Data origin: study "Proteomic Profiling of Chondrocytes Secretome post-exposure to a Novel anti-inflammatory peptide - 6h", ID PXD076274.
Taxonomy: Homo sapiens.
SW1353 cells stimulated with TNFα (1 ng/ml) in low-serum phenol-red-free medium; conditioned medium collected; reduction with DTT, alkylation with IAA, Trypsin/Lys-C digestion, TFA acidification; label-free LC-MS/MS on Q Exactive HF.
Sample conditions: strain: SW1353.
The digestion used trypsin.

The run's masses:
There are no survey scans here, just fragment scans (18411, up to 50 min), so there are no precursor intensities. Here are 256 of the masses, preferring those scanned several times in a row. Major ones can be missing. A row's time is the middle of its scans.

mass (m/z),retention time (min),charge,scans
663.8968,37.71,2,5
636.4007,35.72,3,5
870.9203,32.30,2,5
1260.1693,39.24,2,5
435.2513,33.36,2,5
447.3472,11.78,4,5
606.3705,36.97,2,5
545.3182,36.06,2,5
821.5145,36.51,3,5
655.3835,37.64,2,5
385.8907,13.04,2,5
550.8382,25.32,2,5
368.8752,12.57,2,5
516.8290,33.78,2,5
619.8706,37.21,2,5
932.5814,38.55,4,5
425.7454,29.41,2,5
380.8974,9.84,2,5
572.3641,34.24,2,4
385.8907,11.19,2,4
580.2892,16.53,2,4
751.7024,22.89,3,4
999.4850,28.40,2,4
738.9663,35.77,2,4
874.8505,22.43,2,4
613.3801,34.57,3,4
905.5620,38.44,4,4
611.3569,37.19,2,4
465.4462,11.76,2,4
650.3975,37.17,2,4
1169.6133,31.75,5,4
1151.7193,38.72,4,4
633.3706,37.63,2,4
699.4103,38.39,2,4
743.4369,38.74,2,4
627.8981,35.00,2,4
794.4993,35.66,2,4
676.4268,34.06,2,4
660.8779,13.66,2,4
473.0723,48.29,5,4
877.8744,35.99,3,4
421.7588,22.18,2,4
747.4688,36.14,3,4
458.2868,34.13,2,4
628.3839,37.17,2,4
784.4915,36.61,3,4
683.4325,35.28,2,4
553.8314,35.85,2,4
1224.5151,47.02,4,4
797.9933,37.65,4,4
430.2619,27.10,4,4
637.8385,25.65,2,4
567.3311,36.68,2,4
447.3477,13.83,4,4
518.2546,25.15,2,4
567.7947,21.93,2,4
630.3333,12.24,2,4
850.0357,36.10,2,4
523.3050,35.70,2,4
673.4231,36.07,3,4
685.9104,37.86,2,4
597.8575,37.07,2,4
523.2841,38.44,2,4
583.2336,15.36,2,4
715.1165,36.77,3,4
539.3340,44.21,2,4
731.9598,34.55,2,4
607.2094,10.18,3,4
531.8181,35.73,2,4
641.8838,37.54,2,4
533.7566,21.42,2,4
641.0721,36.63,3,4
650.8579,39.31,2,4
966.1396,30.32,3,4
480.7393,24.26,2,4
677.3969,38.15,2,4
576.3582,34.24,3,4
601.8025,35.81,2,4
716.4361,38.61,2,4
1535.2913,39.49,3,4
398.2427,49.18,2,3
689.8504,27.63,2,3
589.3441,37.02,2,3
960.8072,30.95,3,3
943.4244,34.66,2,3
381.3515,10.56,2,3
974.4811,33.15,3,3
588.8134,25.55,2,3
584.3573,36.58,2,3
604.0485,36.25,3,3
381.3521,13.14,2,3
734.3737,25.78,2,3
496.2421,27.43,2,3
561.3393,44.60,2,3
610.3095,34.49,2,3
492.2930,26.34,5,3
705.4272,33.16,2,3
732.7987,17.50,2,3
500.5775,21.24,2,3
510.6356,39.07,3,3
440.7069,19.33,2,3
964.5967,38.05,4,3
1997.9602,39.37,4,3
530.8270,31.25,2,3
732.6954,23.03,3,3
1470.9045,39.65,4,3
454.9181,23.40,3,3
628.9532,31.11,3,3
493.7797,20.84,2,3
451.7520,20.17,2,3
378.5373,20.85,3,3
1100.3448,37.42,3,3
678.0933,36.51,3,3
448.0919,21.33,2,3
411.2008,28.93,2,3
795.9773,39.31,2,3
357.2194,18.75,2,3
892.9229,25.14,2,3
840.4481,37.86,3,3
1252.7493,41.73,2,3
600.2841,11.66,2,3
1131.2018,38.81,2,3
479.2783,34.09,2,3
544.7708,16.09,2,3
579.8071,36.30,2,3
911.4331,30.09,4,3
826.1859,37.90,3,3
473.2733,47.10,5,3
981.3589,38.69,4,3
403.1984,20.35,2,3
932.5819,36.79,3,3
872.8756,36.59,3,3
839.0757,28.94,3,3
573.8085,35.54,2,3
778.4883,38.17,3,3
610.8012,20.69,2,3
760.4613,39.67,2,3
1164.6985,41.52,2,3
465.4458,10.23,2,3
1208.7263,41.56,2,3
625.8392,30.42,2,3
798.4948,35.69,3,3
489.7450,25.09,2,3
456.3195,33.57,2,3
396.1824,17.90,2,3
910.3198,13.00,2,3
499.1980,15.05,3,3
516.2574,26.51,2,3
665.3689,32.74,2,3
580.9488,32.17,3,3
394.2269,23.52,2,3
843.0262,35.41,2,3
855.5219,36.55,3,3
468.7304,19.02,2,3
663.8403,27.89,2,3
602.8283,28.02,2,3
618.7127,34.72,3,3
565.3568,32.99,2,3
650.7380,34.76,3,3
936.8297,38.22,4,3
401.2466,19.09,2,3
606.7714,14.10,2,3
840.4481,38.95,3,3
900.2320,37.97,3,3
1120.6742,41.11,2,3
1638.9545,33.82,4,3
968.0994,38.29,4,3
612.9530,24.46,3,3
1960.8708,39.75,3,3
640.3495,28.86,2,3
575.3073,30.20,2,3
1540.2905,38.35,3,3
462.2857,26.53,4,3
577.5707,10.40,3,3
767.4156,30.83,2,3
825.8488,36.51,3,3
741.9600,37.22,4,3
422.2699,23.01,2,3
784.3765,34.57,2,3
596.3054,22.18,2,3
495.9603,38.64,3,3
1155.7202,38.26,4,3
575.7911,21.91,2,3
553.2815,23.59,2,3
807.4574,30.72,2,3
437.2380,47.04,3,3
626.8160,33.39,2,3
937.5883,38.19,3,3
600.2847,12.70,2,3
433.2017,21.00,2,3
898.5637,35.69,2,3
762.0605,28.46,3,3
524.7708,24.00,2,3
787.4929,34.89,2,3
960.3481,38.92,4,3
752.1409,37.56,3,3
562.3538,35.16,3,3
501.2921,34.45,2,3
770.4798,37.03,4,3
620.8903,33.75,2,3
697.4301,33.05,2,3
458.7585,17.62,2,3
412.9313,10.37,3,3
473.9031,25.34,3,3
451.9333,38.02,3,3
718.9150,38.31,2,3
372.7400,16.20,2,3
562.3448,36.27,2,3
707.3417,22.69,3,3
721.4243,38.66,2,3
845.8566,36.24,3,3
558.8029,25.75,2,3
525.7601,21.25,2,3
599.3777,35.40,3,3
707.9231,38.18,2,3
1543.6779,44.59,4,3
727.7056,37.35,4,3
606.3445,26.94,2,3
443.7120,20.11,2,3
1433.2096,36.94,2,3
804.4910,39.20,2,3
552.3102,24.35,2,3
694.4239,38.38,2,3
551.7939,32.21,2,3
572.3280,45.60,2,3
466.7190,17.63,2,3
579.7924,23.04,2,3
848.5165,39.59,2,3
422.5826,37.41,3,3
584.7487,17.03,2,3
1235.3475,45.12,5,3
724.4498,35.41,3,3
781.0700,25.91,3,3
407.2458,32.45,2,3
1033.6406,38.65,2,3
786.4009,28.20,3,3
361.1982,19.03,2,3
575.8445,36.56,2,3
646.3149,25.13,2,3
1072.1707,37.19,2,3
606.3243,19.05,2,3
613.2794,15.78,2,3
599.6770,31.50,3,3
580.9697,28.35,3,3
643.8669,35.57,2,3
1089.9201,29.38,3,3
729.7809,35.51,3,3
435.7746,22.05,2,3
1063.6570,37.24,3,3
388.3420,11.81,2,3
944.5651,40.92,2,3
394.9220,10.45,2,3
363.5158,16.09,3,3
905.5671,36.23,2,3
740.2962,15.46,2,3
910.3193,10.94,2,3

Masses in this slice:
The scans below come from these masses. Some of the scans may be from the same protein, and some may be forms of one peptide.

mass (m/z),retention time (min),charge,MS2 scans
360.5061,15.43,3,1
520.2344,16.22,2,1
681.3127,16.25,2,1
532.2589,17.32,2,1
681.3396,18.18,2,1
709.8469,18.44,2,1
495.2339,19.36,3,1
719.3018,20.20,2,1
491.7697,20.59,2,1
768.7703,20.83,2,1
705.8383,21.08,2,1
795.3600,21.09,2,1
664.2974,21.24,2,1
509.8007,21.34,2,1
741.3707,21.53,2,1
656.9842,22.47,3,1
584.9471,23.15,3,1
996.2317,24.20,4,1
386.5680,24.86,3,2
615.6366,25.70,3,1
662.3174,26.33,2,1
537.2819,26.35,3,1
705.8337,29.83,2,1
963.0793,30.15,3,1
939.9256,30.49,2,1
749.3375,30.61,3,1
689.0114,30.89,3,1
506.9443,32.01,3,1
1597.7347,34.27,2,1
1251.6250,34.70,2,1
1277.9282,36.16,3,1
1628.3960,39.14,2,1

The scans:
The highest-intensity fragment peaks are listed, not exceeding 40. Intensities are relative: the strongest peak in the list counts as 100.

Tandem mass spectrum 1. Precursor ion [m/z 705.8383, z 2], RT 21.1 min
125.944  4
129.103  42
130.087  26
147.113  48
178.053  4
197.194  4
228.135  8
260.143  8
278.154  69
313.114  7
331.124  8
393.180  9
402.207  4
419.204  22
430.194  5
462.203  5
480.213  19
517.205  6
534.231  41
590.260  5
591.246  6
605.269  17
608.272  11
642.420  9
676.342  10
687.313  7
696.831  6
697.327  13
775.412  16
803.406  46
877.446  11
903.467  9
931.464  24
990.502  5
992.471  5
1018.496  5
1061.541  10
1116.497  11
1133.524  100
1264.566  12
First choice: RFDDAVVQSDMK, 99%
Fragment annotation:
* 147.113 = y1
* 278.154 = y2
* 393.180 = y3
* 480.213 = y4
* 608.272 = y5
* 877.446 = y8
* 992.471 = y9
* 419.204 = b3
* 534.231 = b4
* 605.269 = b5
* 803.406 = b7
* 402.207 = b7^2
* 931.464 = b8
* 1018.496 = b9
* 1133.524 = b10
* 1264.566 = b11
* 129.103 = y1-18
* 130.087 = y1-17
* 260.143 = y2-18
* 462.203 = y4-18
* 590.260 = y5-18
* 591.246 = y5-17
* 517.205 = b4-17
* 687.313 = b6-17
* 1116.497 = b10-17
* 775.412 = a7
* 903.467 = a8
* 990.502 = a9
* 696.831 = parent-18^2
* 697.327 = parent-17^2
* 228.135 = internal VQ
* 313.114 = internal QSD-18
* 331.124 = internal QSD
* 430.194 = internal VQSD

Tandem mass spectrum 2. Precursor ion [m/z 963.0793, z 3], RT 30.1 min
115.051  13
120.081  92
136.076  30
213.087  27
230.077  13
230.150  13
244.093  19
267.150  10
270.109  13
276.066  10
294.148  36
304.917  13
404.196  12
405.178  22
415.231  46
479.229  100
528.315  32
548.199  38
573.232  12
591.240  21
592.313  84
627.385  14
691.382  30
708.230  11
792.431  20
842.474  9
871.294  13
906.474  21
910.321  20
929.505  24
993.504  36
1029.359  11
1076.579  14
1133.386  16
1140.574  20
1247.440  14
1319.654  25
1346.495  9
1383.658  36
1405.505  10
First choice: ASPDGYDC(cam)YFDNVGGEFSNTVIGQM(ox)K, 90%
Fragment annotation:
* 294.148 = y2
* 479.229 = y4
* 592.313 = y5
* 691.382 = y6
* 792.431 = y7
* 906.474 = y8
* 993.504 = y9
* 1140.574 = y10
* 1383.658 = y13
* 591.240 = b6
* 1029.359 = b9
* 1405.505 = b12
* 230.150 = y2-64
* 404.196 = y3-18
* 405.178 = y3-17
* 415.231 = y4-64
* 528.315 = y5-64
* 627.385 = y6-64
* 842.474 = y8-64
* 929.505 = y9-64
* 1076.579 = y10-64
* 1319.654 = y13-64
* 573.232 = b6-18
* 115.051 = internal GG
* 213.087 = internal PD
* 230.077 = internal DN
* 244.093 = internal GGE
* 270.109 = internal PDG
* 276.066 = internal DC(cam)
* 548.199 = internal PDGYD
* 708.230 = internal PDGYDC(cam)
* 120.081 = immonium F
* 136.076 = immonium Y

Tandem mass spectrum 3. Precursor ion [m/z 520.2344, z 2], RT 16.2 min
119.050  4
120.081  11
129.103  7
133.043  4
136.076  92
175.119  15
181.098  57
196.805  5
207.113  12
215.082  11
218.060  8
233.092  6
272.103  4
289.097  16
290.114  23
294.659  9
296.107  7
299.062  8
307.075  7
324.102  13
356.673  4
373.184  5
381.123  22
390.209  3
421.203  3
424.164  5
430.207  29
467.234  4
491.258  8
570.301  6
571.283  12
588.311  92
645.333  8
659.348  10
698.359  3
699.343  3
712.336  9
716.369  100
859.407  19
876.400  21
First choice: YC(cam)PDLESR, 80%; else anything else, 20%
Fragment annotation:
* 175.119 = y1
* 716.369 = y6
* 876.400 = y7
* 324.102 = b2
* 373.184 = y3-18
* 698.359 = y6-18
* 699.343 = y6-17
* 296.107 = a2
* 133.043 = immonium C(cam)
* 136.076 = immonium Y

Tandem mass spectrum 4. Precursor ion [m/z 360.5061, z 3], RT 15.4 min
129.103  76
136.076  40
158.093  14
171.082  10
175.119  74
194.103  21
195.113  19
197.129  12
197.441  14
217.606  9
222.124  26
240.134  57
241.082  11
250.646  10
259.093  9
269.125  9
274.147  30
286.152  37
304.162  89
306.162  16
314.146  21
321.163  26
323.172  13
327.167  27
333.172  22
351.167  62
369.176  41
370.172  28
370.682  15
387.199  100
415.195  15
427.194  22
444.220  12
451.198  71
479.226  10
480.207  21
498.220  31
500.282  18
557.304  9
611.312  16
First choice: EKEELM(ox)ER, 90%
Fragment annotation:
* 175.119 = y1
* 304.162 = y2
* 451.198 = y3
* 158.093 = y1-17
* 286.152 = y2-18
* 387.199 = y3-64
* 500.282 = y4-64
* 240.134 = b2-18
* 369.176 = b3-18
* 498.220 = b4-18
* 611.312 = b5-18

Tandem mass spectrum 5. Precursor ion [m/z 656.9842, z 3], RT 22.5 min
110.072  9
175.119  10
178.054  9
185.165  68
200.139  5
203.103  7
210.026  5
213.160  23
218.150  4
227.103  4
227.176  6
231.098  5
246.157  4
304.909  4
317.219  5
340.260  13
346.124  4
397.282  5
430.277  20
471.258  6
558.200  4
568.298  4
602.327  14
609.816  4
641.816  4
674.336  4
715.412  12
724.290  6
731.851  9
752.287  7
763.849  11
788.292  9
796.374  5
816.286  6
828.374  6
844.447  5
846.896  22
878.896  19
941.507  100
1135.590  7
First choice: VLTEDEM(ox)GHPEIGDAIAR, 99%
Fragment annotation:
* 175.119 = y1
* 246.157 = y2
* 430.277 = y4
* 602.327 = y6
* 715.412 = y7
* 844.447 = y8
* 941.507 = y9
* 471.258 = y9^2
* 1135.590 = y11
* 568.298 = y11^2
* 641.816 = y12^2
* 763.849 = y14^2
* 828.374 = y15^2
* 878.896 = y16^2
* 213.160 = b2
* 609.816 = y12-64^2
* 731.851 = y14-64^2
* 796.374 = y15-64^2
* 846.896 = y16-64^2
* 185.165 = a2
* 203.103 = internal TE-28
* 227.103 = internal PE
* 231.098 = internal TE
* 346.124 = internal TED
* 110.072 = immonium H

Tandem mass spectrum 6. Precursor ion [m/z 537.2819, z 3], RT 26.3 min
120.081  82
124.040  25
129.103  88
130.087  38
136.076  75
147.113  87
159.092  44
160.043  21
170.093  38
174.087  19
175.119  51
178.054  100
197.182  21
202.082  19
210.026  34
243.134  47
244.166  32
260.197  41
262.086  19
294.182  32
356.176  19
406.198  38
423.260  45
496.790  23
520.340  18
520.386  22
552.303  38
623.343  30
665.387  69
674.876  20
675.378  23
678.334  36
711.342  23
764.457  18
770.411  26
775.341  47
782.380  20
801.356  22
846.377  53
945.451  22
First choice: (cam)-GM(ox)LREDAVLEYLK, 90%
Fragment annotation:
* 147.113 = y1
* 260.197 = y2
* 423.260 = y3
* 552.303 = y4
* 665.387 = y5
* 764.457 = y6
* 674.876 = y11^2
* 262.086 = b2
* 775.341 = b6
* 846.377 = b7
* 945.451 = b8
* 129.103 = y1-18
* 130.087 = y1-17
* 711.342 = b6-64
* 782.380 = b7-64
* 406.198 = internal LEY
* 136.076 = immonium Y
* 675.378 = y11^2+i

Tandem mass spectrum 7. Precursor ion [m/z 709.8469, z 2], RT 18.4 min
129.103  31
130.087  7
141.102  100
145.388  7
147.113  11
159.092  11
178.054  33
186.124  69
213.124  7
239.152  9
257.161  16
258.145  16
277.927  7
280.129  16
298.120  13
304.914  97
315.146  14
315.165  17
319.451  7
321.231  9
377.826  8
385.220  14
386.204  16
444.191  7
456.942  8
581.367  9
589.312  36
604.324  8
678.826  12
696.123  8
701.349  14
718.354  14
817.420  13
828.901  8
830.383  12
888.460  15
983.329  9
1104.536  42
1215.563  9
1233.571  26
First choice: (cam)-KESEAVEWQQK, 85%; else anything else, 15%
Fragment annotation:
* 147.113 = y1
* 589.312 = y4
* 718.354 = y5
* 817.420 = y6
* 888.460 = y7
* 1104.536 = y9
* 1233.571 = y10
* 186.124 = b1
* 315.165 = b2
* 701.349 = b6
* 830.383 = b7
* 129.103 = y1-18
* 130.087 = y1-17
* 257.161 = y2-18
* 258.145 = y2-17
* 385.220 = y3-18
* 386.204 = y3-17
* 1215.563 = y10-18
* 315.146 = internal WQ
* 444.191 = internal EWQ
* 159.092 = immonium W

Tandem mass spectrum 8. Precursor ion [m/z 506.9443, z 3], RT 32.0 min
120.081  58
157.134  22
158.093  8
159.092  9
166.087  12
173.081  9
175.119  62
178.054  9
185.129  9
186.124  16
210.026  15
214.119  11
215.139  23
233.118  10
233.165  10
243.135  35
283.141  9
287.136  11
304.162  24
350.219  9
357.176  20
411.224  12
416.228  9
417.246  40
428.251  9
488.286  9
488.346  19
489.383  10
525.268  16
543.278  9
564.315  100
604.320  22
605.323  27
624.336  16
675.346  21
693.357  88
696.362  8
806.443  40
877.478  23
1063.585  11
First choice: LENVSVALEFLER, 99%
Fragment annotation:
* 175.119 = y1
* 304.162 = y2
* 417.246 = y3
* 564.315 = y4
* 693.357 = y5
* 806.443 = y6
* 877.478 = y7
* 1063.585 = y9
* 243.135 = b2
* 357.176 = b3
* 543.278 = b5
* 158.093 = y1-17
* 287.136 = y2-17
* 675.346 = y5-18
* 525.268 = b5-18
* 624.336 = b6-18
* 696.362 = b7-17
* 215.139 = a2
* 157.134 = internal AL-28
* 185.129 = internal AL
* 186.124 = internal NV-28
* 214.119 = internal NV
* 120.081 = immonium F

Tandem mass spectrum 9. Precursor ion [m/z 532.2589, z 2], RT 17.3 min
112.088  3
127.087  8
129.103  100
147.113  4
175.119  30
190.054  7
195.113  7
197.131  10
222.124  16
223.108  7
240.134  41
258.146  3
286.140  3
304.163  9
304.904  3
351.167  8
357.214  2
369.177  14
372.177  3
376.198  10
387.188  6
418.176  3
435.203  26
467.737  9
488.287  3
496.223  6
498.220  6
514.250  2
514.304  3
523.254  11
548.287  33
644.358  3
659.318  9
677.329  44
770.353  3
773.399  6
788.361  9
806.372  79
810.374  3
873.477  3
Against scan 4, the neutral mass is about 15.99 Da lighter. Recurring here: scan 4's y1 and y2. Moved by the same mass: that scan's y3 to 435.203.
First choice: EKEELMER, 99%
Fragment annotation:
* 175.119 = y1
* 304.163 = y2
* 435.203 = y3
* 548.287 = y4
* 677.329 = y5
* 806.372 = y6
* 467.737 = y7^2
* 258.146 = b2
* 387.188 = b3
* 418.176 = y3-17
* 659.318 = y5-18
* 788.361 = y6-18
* 240.134 = b2-18
* 369.177 = b3-18
* 498.220 = b4-18
* 523.254 = parent-18^2
* 372.177 = internal EEL
* 112.088 = immonium R-17

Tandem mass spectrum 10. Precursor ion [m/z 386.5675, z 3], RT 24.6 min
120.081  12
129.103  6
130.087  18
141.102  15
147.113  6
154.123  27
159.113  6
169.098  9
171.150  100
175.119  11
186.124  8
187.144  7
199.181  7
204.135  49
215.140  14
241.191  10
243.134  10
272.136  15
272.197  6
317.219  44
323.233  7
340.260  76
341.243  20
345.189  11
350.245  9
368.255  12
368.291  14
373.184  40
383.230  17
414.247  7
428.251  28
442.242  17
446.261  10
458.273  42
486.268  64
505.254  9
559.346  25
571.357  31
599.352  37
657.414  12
First choice: SLRELELGLK, 70%; else SLRELLEGLK, 20%
The order of two neighbouring residues is in doubt.
Fragment annotation, assuming the first:
* 147.113 = y1
* 317.219 = y3
* 159.113 = y3^2
* 559.346 = y5
* 486.268 = b4
* 599.352 = b5
* 129.103 = y1-18
* 130.087 = y1-17
* 458.273 = a4
* 571.357 = a5

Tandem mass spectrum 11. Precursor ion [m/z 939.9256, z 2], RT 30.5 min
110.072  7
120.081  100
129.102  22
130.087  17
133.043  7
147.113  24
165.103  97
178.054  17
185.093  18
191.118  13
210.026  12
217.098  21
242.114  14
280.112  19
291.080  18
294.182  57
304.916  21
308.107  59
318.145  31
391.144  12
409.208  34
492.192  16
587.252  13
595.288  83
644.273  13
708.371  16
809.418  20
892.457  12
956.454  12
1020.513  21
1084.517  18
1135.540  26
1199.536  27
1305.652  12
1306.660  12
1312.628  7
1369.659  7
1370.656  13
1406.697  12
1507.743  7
First choice: FC(cam)TTGIDGAM(ox)TIWDFK, 99%
Fragment annotation:
* 147.113 = y1
* 294.182 = y2
* 409.208 = y3
* 595.288 = y4
* 708.371 = y5
* 809.418 = y6
* 956.454 = y7
* 1084.517 = y9
* 1199.536 = y10
* 1312.628 = y11
* 1369.659 = y12
* 308.107 = b2
* 129.102 = y1-18
* 130.087 = y1-17
* 892.457 = y7-64
* 1020.513 = y9-64
* 1135.540 = y10-64
* 1305.652 = y12-64
* 1406.697 = y13-64
* 1507.743 = y14-64
* 391.144 = b3-18
* 492.192 = b4-18
* 280.112 = a2
* 120.081 = immonium F
* 133.043 = immonium C(cam)
* 1306.660 = y12-64+i

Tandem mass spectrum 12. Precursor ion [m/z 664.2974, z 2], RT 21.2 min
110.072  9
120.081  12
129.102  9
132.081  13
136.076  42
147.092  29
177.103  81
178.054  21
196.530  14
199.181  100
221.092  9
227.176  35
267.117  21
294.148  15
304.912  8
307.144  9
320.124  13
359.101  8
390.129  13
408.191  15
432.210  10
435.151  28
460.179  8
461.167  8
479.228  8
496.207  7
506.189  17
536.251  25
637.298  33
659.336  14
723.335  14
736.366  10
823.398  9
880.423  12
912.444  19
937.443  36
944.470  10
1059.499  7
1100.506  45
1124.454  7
First choice: (cam)-FDDAVVQSDM(ox)K, 70%; else anything else, 30%
Fragment annotation:
* 294.148 = y2
* 496.207 = y4
* 723.335 = y6
* 320.124 = b2
* 435.151 = b3
* 506.189 = b4
* 129.102 = y1-18
* 432.210 = y4-64
* 659.336 = y6-64
* 944.470 = y9-64
* 1059.499 = y10-64
* 177.103 = a1
* 120.081 = immonium F

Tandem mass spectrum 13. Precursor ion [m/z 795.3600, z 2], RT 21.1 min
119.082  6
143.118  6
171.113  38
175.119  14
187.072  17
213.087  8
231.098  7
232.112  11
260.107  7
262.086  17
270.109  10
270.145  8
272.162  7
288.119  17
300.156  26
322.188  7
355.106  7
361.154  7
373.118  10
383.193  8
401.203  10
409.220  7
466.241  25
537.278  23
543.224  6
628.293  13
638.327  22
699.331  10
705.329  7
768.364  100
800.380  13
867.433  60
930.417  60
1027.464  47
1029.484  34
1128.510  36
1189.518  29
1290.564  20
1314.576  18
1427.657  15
First choice: no confident match

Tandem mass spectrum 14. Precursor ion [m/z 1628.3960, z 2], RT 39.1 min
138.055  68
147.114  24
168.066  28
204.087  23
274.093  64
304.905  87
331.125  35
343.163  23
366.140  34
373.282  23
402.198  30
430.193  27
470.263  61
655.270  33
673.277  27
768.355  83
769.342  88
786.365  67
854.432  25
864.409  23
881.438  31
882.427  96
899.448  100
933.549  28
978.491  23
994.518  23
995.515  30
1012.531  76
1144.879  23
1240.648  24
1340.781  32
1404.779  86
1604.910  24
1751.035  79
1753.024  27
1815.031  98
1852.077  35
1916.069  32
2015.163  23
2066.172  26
First choice: SENVQDLLLLDVTPLSLGIETAGGVM(ox)TVLIK isolated at M+1, 90%
Fragment annotation:
* 147.114 = y1
* 373.282 = y3
* 933.549 = y9
* 1404.779 = y14
* 1604.910 = y16
* 1815.031 = y18
* 1916.069 = y19
* 2015.163 = y20
* 331.125 = b3
* 430.193 = b4
* 673.277 = b6
* 786.365 = b7
* 899.448 = b8
* 1012.531 = b9
* 1240.648 = b11
* 1340.781 = y14-64
* 1751.035 = y18-64
* 1852.077 = y19-64
* 2066.172 = y21-64
* 655.270 = b6-18
* 768.355 = b7-18
* 769.342 = b7-17
* 881.438 = b8-18
* 882.427 = b8-17
* 994.518 = b9-18
* 995.515 = b9-17
* 402.198 = a4
* 343.163 = internal ENV
* 470.263 = internal QDLL

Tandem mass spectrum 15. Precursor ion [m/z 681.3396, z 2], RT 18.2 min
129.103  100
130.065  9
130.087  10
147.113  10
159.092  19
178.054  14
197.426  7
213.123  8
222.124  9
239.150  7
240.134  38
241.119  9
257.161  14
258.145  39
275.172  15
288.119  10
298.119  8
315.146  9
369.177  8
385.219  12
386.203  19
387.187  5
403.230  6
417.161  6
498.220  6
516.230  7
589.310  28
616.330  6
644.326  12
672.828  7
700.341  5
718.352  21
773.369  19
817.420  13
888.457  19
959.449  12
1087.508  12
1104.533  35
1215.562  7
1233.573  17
Relative to scan 7, this peptide measures about 57.01 Da lighter. Recurring here: scan 7's y1, y4, y5, y6, y7, y9 and y10. Shifted by that mass: scan 7's b2 to 258.145, b6 to 644.326, b7 to 773.369.
First choice: KESEAVEWQQK, 99%
Fragment annotation:
* 147.113 = y1
* 275.172 = y2
* 403.230 = y3
* 589.310 = y4
* 718.352 = y5
* 817.420 = y6
* 888.457 = y7
* 1104.533 = y9
* 1233.573 = y10
* 258.145 = b2
* 644.326 = b6
* 773.369 = b7
* 387.187 = b7^2
* 959.449 = b8
* 1087.508 = b9
* 1215.562 = b10
* 129.103 = y1-18
* 130.087 = y1-17
* 257.161 = y2-18
* 385.219 = y3-18
* 386.203 = y3-17
* 700.341 = y5-18
* 240.134 = b2-18
* 241.119 = b2-17
* 616.330 = a6
* 672.828 = parent-17^2
* 288.119 = internal SEA
* 315.146 = internal WQ
* 417.161 = internal ESEA
* 159.092 = immonium W

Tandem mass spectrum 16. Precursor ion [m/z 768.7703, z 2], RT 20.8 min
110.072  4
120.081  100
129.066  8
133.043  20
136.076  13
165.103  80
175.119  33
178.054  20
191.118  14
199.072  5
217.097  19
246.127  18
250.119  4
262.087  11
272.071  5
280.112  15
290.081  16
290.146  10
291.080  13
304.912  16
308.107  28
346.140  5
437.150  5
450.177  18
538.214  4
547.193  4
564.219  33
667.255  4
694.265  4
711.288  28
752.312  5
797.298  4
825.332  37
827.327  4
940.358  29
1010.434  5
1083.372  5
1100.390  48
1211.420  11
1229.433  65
First choice: FC(cam)EC(cam)DNFNC(cam)DR, 99%
Fragment annotation:
* 175.119 = y1
* 290.146 = y2
* 450.177 = y3
* 564.219 = y4
* 711.288 = y5
* 825.332 = y6
* 940.358 = y7
* 1100.390 = y8
* 1229.433 = y9
* 308.107 = b2
* 437.150 = b3
* 547.193 = y4-17
* 694.265 = y5-17
* 1083.372 = y8-17
* 1211.420 = y9-18
* 280.112 = a2
* 262.087 = internal C(cam)E-28
* 272.071 = internal C(cam)E-18
* 290.081 = internal C(cam)E
* 120.081 = immonium F
* 133.043 = immonium C(cam)

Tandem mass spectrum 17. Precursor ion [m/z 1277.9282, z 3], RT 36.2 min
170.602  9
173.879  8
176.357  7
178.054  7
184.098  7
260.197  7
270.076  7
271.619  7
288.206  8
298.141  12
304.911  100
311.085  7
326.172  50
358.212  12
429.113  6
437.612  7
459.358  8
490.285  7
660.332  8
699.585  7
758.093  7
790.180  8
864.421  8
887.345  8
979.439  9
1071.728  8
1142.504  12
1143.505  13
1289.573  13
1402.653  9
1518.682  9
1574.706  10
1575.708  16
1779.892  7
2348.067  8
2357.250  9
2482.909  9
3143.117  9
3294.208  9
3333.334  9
First choice: QGLEAM(ox)EEILTSSEPLDPAEVGDLFYDC(cam)VDTEIK isolated at M+2, 60%; else anything else, 40%
Fragment annotation:
* 260.197 = y2
* 490.285 = y4
* 864.421 = y7
* 979.439 = y8
* 1142.504 = y9
* 1289.573 = y10
* 1402.653 = y11
* 1574.706 = y13
* 887.345 = b8-17
* 1143.505 = y9+i
* 1575.708 = y13+i

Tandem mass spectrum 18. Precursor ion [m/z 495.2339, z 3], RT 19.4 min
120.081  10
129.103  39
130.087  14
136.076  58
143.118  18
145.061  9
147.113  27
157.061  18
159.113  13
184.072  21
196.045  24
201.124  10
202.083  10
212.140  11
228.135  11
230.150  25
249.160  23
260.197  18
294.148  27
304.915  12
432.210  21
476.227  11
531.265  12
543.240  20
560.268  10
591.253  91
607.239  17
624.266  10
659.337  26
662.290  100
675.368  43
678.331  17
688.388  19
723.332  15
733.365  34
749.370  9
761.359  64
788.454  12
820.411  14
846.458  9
First choice: (cam)-RFDDAVVQSDM(ox)K, 70%; else anything else, 30%
Fragment annotation:
* 147.113 = y1
* 294.148 = y2
* 624.266 = y5
* 723.332 = y6
* 476.227 = b3
* 591.253 = b4
* 662.290 = b5
* 761.359 = b6
* 129.103 = y1-18
* 130.087 = y1-17
* 230.150 = y2-64
* 432.210 = y4-64
* 560.268 = y5-64
* 607.239 = y5-17
* 659.337 = y6-64
* 733.365 = a6
* 228.135 = internal VQ
* 120.081 = immonium F

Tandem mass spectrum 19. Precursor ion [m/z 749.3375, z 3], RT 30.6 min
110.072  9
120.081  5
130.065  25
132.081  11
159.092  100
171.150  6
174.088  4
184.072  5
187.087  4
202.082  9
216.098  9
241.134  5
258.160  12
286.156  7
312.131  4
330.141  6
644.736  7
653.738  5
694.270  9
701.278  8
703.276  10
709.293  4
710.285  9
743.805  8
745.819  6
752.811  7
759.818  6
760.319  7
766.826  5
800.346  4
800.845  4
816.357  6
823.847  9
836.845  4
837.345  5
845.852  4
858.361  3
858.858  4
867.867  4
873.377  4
First choice: (cam)-LRNPC(cam)TSEQNC(cam)TSPFSYK, 35%; else anything else, 65%
Fragment annotation:
* 709.293 = b11^2
* 759.818 = b12^2
* 845.852 = y14-18^2
* 120.081 = immonium F
* 760.319 = b12^2+i

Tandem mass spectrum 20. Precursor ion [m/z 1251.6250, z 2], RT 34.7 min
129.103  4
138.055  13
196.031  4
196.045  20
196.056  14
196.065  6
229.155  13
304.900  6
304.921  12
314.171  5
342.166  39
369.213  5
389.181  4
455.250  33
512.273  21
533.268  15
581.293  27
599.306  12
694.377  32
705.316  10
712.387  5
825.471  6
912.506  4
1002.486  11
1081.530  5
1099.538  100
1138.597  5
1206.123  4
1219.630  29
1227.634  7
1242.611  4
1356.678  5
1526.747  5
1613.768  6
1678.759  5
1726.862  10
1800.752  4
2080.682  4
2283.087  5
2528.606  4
First choice: (ac)-ADLLGSILSSM(ox)EKPPSLGDQETR, 99%
Fragment annotation:
* 533.268 = y4
* 705.316 = y6
* 1002.486 = y9
* 1099.538 = y10
* 1227.634 = y11
* 1356.678 = y12
* 342.166 = b3
* 455.250 = b4
* 512.273 = b5
* 599.306 = b6
* 712.387 = b7
* 825.471 = b8
* 912.506 = b9
* 1081.530 = y10-18
* 1526.747 = y14-64
* 1726.862 = y16-64
* 581.293 = b6-18
* 694.377 = b7-18
* 314.171 = a3
* 1219.630 = parent-64^2
* 1242.611 = parent-18^2

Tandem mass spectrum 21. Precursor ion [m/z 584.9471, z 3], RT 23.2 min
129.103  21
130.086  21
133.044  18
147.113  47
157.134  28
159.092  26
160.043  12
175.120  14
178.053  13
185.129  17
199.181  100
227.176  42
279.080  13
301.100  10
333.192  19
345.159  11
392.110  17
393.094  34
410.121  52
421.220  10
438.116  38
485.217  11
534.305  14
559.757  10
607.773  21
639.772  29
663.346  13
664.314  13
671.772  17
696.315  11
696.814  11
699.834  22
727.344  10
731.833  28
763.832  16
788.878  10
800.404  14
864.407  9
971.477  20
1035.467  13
First choice: ILALC(cam)M(ox)GNHELYM(ox)R, 99%
Fragment annotation:
* 175.120 = y1
* 485.217 = y3
* 727.344 = y5
* 864.407 = y6
* 1035.467 = y8
* 671.772 = y10^2
* 763.832 = y12^2
* 227.176 = b2
* 421.220 = y3-64
* 534.305 = y4-64
* 663.346 = y5-64
* 800.404 = y6-64
* 971.477 = y8-64
* 639.772 = y10-64^2
* 731.833 = y12-64^2
* 199.181 = a2
* 345.159 = internal ALC(cam)
* 133.044 = immonium C(cam)

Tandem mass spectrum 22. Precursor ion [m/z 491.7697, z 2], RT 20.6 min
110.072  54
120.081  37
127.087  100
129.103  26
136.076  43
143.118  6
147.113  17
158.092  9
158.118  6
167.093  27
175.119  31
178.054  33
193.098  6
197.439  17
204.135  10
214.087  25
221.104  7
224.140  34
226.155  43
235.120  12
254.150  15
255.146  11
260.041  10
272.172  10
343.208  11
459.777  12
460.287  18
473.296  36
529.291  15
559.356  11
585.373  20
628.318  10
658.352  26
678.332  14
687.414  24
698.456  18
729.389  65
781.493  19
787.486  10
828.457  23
First choice: (cam)-PVAGSELPR, 85%; else anything else, 15%
Fragment annotation:
* 175.119 = y1
* 272.172 = y2
* 658.352 = y6
* 729.389 = y7
* 828.457 = y8
* 254.150 = b2
* 158.092 = y1-17
* 255.146 = y2-17
* 127.087 = a1
* 226.155 = a2

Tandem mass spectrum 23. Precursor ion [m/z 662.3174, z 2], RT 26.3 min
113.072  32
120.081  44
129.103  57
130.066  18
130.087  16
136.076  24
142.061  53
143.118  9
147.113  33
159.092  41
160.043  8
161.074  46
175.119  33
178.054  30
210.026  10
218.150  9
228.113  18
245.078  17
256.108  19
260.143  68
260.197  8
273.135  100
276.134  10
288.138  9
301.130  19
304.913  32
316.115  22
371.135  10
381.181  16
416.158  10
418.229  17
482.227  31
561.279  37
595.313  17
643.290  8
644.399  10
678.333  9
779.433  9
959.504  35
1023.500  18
First choice: (cam)-GWDEALLTM(ox)SK, 65%; else anything else, 35%
Fragment annotation:
* 147.113 = y1
* 381.181 = y3
* 482.227 = y4
* 595.313 = y5
* 779.433 = y7
* 1023.500 = y9
* 301.130 = b2
* 416.158 = b3
* 129.103 = y1-18
* 130.087 = y1-17
* 418.229 = y4-64
* 644.399 = y6-64
* 959.504 = y9-64
* 273.135 = a2
* 316.115 = internal DEA
* 159.092 = immonium W

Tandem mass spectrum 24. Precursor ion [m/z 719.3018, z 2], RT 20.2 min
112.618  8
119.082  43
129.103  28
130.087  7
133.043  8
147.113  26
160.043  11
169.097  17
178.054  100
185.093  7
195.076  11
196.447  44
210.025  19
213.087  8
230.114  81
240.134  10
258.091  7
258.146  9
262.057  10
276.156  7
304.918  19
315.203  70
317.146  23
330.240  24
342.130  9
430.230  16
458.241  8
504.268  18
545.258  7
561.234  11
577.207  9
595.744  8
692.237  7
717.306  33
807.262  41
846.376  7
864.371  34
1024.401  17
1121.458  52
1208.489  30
First choice: TQSPC(cam)FGDDDPAK, 99%
Fragment annotation:
* 147.113 = y1
* 315.203 = y3
* 430.230 = y4
* 545.258 = y5
* 717.306 = y7
* 864.371 = y8
* 1024.401 = y9
* 1121.458 = y10
* 561.234 = y10^2
* 1208.489 = y11
* 230.114 = b2
* 317.146 = b3
* 129.103 = y1-18
* 130.087 = y1-17
* 595.744 = y11-18^2
* 213.087 = b2-17
* 169.097 = internal PA
* 185.093 = internal SP
* 258.091 = internal PC(cam)
* 577.207 = internal PC(cam)FGD
* 692.237 = internal PC(cam)FGDD
* 133.043 = immonium C(cam)

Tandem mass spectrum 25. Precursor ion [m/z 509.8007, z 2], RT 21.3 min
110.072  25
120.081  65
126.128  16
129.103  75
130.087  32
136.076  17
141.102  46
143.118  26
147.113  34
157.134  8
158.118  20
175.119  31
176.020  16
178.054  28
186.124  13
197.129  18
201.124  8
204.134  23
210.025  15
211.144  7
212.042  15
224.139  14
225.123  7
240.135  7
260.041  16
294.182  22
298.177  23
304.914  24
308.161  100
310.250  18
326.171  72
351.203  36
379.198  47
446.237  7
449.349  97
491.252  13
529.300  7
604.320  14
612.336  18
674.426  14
First choice: (cam)-KESPLLFK, 20%; else K(cam)ESPLLFK, 5%; else anything else, 75%
Same sequence; the site is what is uncertain.
Fragment annotation, assuming the first:
* 147.113 = y1
* 294.182 = y2
* 186.124 = b1
* 612.336 = b5
* 129.103 = y1-18
* 130.087 = y1-17
* 120.081 = immonium F

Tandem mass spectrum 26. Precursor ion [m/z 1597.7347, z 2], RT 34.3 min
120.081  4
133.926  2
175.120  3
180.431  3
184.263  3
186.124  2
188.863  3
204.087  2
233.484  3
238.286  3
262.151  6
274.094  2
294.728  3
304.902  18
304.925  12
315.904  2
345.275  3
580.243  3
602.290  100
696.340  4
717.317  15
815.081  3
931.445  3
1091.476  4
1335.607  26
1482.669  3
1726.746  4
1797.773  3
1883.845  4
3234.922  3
First choice: STFFNVLTNSQASAENFPFC(cam)TIDPNESR isolated at M+1, 50%; else STFFNVLTNSQASAEN(deam)FPFC(cam)TIDPNESR, 35%
Deamidation and a 13C precursor both add about 1 Da.
Fragment annotation, assuming the first:
* 175.120 = y1
* 262.151 = y2
* 602.290 = y5
* 717.317 = y6
* 931.445 = y8
* 1091.476 = y9
* 1335.607 = y11
* 1482.669 = y12
* 1883.845 = y16
* 696.340 = b6
* 580.243 = b5-17
* 120.081 = immonium F

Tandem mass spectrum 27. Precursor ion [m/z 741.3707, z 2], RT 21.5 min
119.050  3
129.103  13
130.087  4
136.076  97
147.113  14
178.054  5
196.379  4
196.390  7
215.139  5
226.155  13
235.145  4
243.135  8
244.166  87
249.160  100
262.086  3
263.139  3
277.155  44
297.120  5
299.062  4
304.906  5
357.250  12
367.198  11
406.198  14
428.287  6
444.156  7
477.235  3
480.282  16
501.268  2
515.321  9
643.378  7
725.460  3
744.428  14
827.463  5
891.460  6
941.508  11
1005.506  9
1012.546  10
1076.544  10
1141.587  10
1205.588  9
First choice: YLEANM(ox)TQSALPK, 99%
Fragment annotation:
* 147.113 = y1
* 244.166 = y2
* 357.250 = y3
* 428.287 = y4
* 515.321 = y5
* 643.378 = y6
* 744.428 = y7
* 891.460 = y8
* 1005.506 = y9
* 1076.544 = y10
* 1205.588 = y11
* 277.155 = b2
* 406.198 = b3
* 477.235 = b4
* 129.103 = y1-18
* 130.087 = y1-17
* 226.155 = y2-18
* 827.463 = y8-64
* 941.508 = y9-64
* 1012.546 = y10-64
* 1141.587 = y11-64
* 249.160 = a2
* 215.139 = internal LE-28
* 243.135 = internal LE
* 262.086 = internal NM(ox)
* 136.076 = immonium Y

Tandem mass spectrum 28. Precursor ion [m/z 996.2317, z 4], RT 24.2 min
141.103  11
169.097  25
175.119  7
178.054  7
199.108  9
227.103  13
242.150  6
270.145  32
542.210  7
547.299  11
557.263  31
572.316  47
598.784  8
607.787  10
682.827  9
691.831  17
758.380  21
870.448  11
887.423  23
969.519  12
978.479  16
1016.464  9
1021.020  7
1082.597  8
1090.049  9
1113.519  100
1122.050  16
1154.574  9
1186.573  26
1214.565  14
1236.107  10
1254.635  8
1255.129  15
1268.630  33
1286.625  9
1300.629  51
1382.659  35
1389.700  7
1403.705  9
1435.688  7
First choice: RYVQPPEVIGPM(ox)RPEQFSDEVEPATPEEGEPATQR, 90%
Fragment annotation:
* 175.119 = y1
* 572.316 = y5
* 758.380 = y7
* 887.423 = y8
* 1016.464 = y9
* 1113.519 = y10
* 557.263 = y10^2
* 1214.565 = y11
* 607.787 = y11^2
* 1382.659 = y13
* 691.831 = y13^2
* 547.299 = b4
* 870.448 = b7
* 969.519 = b8
* 1082.597 = b9
* 1021.020 = b17^2
* 1122.050 = b19^2
* 1186.573 = b20^2
* 1236.107 = b21^2
* 1300.629 = b22^2
* 598.784 = y11-18^2
* 682.827 = y13-18^2
* 141.103 = internal PA-28
* 169.097 = internal PA
* 199.108 = internal TP
* 227.103 = internal PE
* 270.145 = internal PAT
* 542.210 = internal PEEGE

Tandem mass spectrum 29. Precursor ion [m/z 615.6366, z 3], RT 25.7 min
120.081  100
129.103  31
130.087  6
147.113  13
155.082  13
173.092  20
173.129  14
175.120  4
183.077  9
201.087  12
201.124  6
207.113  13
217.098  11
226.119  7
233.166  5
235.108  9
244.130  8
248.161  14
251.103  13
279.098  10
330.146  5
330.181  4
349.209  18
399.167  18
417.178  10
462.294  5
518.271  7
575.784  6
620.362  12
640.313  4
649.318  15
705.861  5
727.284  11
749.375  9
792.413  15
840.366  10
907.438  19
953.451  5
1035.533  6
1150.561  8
First choice: EAFSLFDKDGDGTITTK, 99%
Fragment annotation:
* 147.113 = y1
* 248.161 = y2
* 349.209 = y3
* 462.294 = y4
* 620.362 = y6
* 792.413 = y8
* 907.438 = y9
* 1035.533 = y10
* 518.271 = y10^2
* 1150.561 = y11
* 575.784 = y11^2
* 649.318 = y12^2
* 705.861 = y13^2
* 749.375 = y14^2
* 201.087 = b2
* 129.103 = y1-18
* 130.087 = y1-17
* 640.313 = y12-18^2
* 183.077 = b2-18
* 330.146 = b3-18
* 417.178 = b4-18
* 173.092 = a2
* 173.129 = internal SL-28
* 201.124 = internal SL
* 207.113 = internal FS-28
* 217.098 = internal FS-18
* 235.108 = internal FS
* 244.130 = internal DK
* 120.081 = immonium F

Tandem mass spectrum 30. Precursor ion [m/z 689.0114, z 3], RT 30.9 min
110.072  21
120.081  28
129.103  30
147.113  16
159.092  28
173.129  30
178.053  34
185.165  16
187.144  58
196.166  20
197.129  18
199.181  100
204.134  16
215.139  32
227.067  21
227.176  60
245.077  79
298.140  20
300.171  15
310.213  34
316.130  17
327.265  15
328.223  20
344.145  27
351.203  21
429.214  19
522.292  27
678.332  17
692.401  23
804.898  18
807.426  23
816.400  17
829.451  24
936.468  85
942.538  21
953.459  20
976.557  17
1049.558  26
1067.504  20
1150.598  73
First choice: EDVIWELLNHAQEHFGK, 99%
Fragment annotation:
* 147.113 = y1
* 204.134 = y2
* 351.203 = y3
* 816.400 = y7
* 953.459 = y8
* 1067.504 = y9
* 804.898 = y13^2
* 245.077 = b2
* 344.145 = b3
* 129.103 = y1-18
* 227.067 = b2-18
* 429.214 = internal IWE
* 110.072 = immonium H
* 120.081 = immonium F
* 159.092 = immonium W

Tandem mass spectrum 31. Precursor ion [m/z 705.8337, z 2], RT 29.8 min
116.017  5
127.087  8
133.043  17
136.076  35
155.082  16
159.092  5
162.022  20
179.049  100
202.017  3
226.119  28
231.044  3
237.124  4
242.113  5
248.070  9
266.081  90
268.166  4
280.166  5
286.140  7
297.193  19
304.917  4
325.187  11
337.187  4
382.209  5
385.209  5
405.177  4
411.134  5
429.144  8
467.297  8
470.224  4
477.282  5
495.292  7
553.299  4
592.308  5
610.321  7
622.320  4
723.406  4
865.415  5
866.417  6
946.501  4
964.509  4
First choice: GPAVGIDLGTTYSC(cam), 99%
Fragment annotation:
* 179.049 = y1
* 266.081 = y2
* 429.144 = y3
* 155.082 = b2
* 226.119 = b3
* 325.187 = b4
* 382.209 = b5
* 495.292 = b6
* 610.321 = b7
* 723.406 = b8
* 248.070 = y2-18
* 411.134 = y3-18
* 477.282 = b6-18
* 592.308 = b7-18
* 964.509 = b11-18
* 127.087 = a2
* 297.193 = a4
* 467.297 = a6
* 268.166 = internal PAV
* 286.140 = internal GID
* 385.209 = internal VGID
* 553.299 = internal PAVGID
* 133.043 = immonium C(cam)
* 136.076 = immonium Y

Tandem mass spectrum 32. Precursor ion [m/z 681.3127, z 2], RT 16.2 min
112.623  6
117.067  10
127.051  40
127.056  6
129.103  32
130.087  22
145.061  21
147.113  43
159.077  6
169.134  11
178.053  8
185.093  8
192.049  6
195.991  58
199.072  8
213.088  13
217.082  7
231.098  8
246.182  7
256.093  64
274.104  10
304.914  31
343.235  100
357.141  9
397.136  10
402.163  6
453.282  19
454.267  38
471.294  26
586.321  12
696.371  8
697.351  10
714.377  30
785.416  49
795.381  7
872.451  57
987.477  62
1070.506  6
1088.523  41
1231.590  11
First choice: GSETDSAQDQPVK, 99%
Fragment annotation:
* 147.113 = y1
* 246.182 = y2
* 343.235 = y3
* 471.294 = y4
* 586.321 = y5
* 714.377 = y6
* 785.416 = y7
* 872.451 = y8
* 987.477 = y9
* 1088.523 = y10
* 145.061 = b2
* 274.104 = b3
* 129.103 = y1-18
* 130.087 = y1-17
* 453.282 = y4-18
* 454.267 = y4-17
* 696.371 = y6-18
* 697.351 = y6-17
* 1070.506 = y10-18
* 127.051 = b2-18
* 256.093 = b3-18
* 357.141 = b4-18
* 117.067 = a2
* 159.077 = internal SA
* 199.072 = internal SE-18
* 213.088 = internal ET-18
* 217.082 = internal SE
* 231.098 = internal ET
* 402.163 = internal DSAQ

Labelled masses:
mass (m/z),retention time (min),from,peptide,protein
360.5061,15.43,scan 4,EKEELM(ox)ER,MSN (or a close relative)
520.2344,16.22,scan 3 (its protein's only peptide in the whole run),YC(cam)PDLESR (uncertain),"ZFP14, if the peptide is right (rests on one peptide)"
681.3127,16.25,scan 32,GSETDSAQDQPVK,NMT1
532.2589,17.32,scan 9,EKEELMER,MSN (or a close relative)
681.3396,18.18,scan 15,KESEAVEWQQK,MSN
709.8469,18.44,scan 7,(cam)-KESEAVEWQQK,MSN
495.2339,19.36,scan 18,(cam)-RFDDAVVQSDM(ox)K (uncertain),"HSPA8, if the peptide is right"
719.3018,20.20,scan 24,TQSPC(cam)FGDDDPAK,SCRN1
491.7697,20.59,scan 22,(cam)-PVAGSELPR,TYMS
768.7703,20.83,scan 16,FC(cam)EC(cam)DNFNC(cam)DR,ITGB1
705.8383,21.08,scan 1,RFDDAVVQSDMK,HSPA8
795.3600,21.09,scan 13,not assigned,-
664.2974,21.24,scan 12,(cam)-FDDAVVQSDM(ox)K (uncertain),"HSPA8, if the peptide is right"
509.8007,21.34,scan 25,(cam)-KESPLLFK (only a guess),"MSN, if the peptide is right"
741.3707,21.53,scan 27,YLEANM(ox)TQSALPK,OLA1
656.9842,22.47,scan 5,VLTEDEM(ox)GHPEIGDAIAR,FDPS
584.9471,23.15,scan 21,ILALC(cam)M(ox)GNHELYM(ox)R,MSN (or a close relative)
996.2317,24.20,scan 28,RYVQPPEVIGPM(ox)RPEQFSDEVEPATPEEGEPATQR,GAGE5 (or a close relative)
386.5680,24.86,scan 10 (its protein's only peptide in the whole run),SLRELELGLK (uncertain),"DNAH9, if the peptide is right (rests on one peptide)"
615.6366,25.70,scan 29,EAFSLFDKDGDGTITTK,CALM1
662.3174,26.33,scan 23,(cam)-GWDEALLTM(ox)SK (uncertain),"FKBP3, if the peptide is right"
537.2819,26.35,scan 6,(cam)-GM(ox)LREDAVLEYLK,MSN
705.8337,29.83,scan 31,GPAVGIDLGTTYSC(cam),HSPA8
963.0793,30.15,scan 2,ASPDGYDC(cam)YFDNVGGEFSNTVIGQM(ox)K,PTGR1
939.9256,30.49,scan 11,FC(cam)TTGIDGAM(ox)TIWDFK,ARPC1A
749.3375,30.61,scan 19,(cam)-LRNPC(cam)TSEQNC(cam)TSPFSYK (only a guess),"ITGB1, if the peptide is right"
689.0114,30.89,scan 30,EDVIWELLNHAQEHFGK,"TF of Bos taurus, a contaminant"
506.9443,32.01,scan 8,LENVSVALEFLER,FLNC
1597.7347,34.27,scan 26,STFFNVLTNSQASAENFPFC(cam)TIDPNESR isolated at M+1 (uncertain),OLA1
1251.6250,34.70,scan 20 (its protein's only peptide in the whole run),(ac)-ADLLGSILSSM(ox)EKPPSLGDQETR,SPAG7 (rests on one peptide)
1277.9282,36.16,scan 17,QGLEAM(ox)EEILTSSEPLDPAEVGDLFYDC(cam)VDTEIK isolated at M+2 (uncertain),"SCRN1, if the peptide is right"
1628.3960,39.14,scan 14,SENVQDLLLLDVTPLSLGIETAGGVM(ox)TVLIK isolated at M+1,HSPA8

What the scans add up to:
- Scans 1, 14 and 31: 3 peptides of Heat shock cognate 71 kDa protein (HSPA8, P11142). These scans cover residues 4-17, 77-88 and 385-415 of its 646 residues. Scans 12 and 18 may belong here too.
- Scans 4, 6, 7, 9, 15 and 21: 4 peptides of Moesin (MSN, P26038). These scans cover residues 181-193, 280-293, 343-350 and 438-448 of its 577 residues. 2 of the peptides could also come from a close relative. Scan 25 may belong here too.
- Scans 26 and 27: 2 peptides of Obg-like ATPase 1 (OLA1, Q9NTK5). These scans cover residues 36-63 and 282-294 of its 396 residues.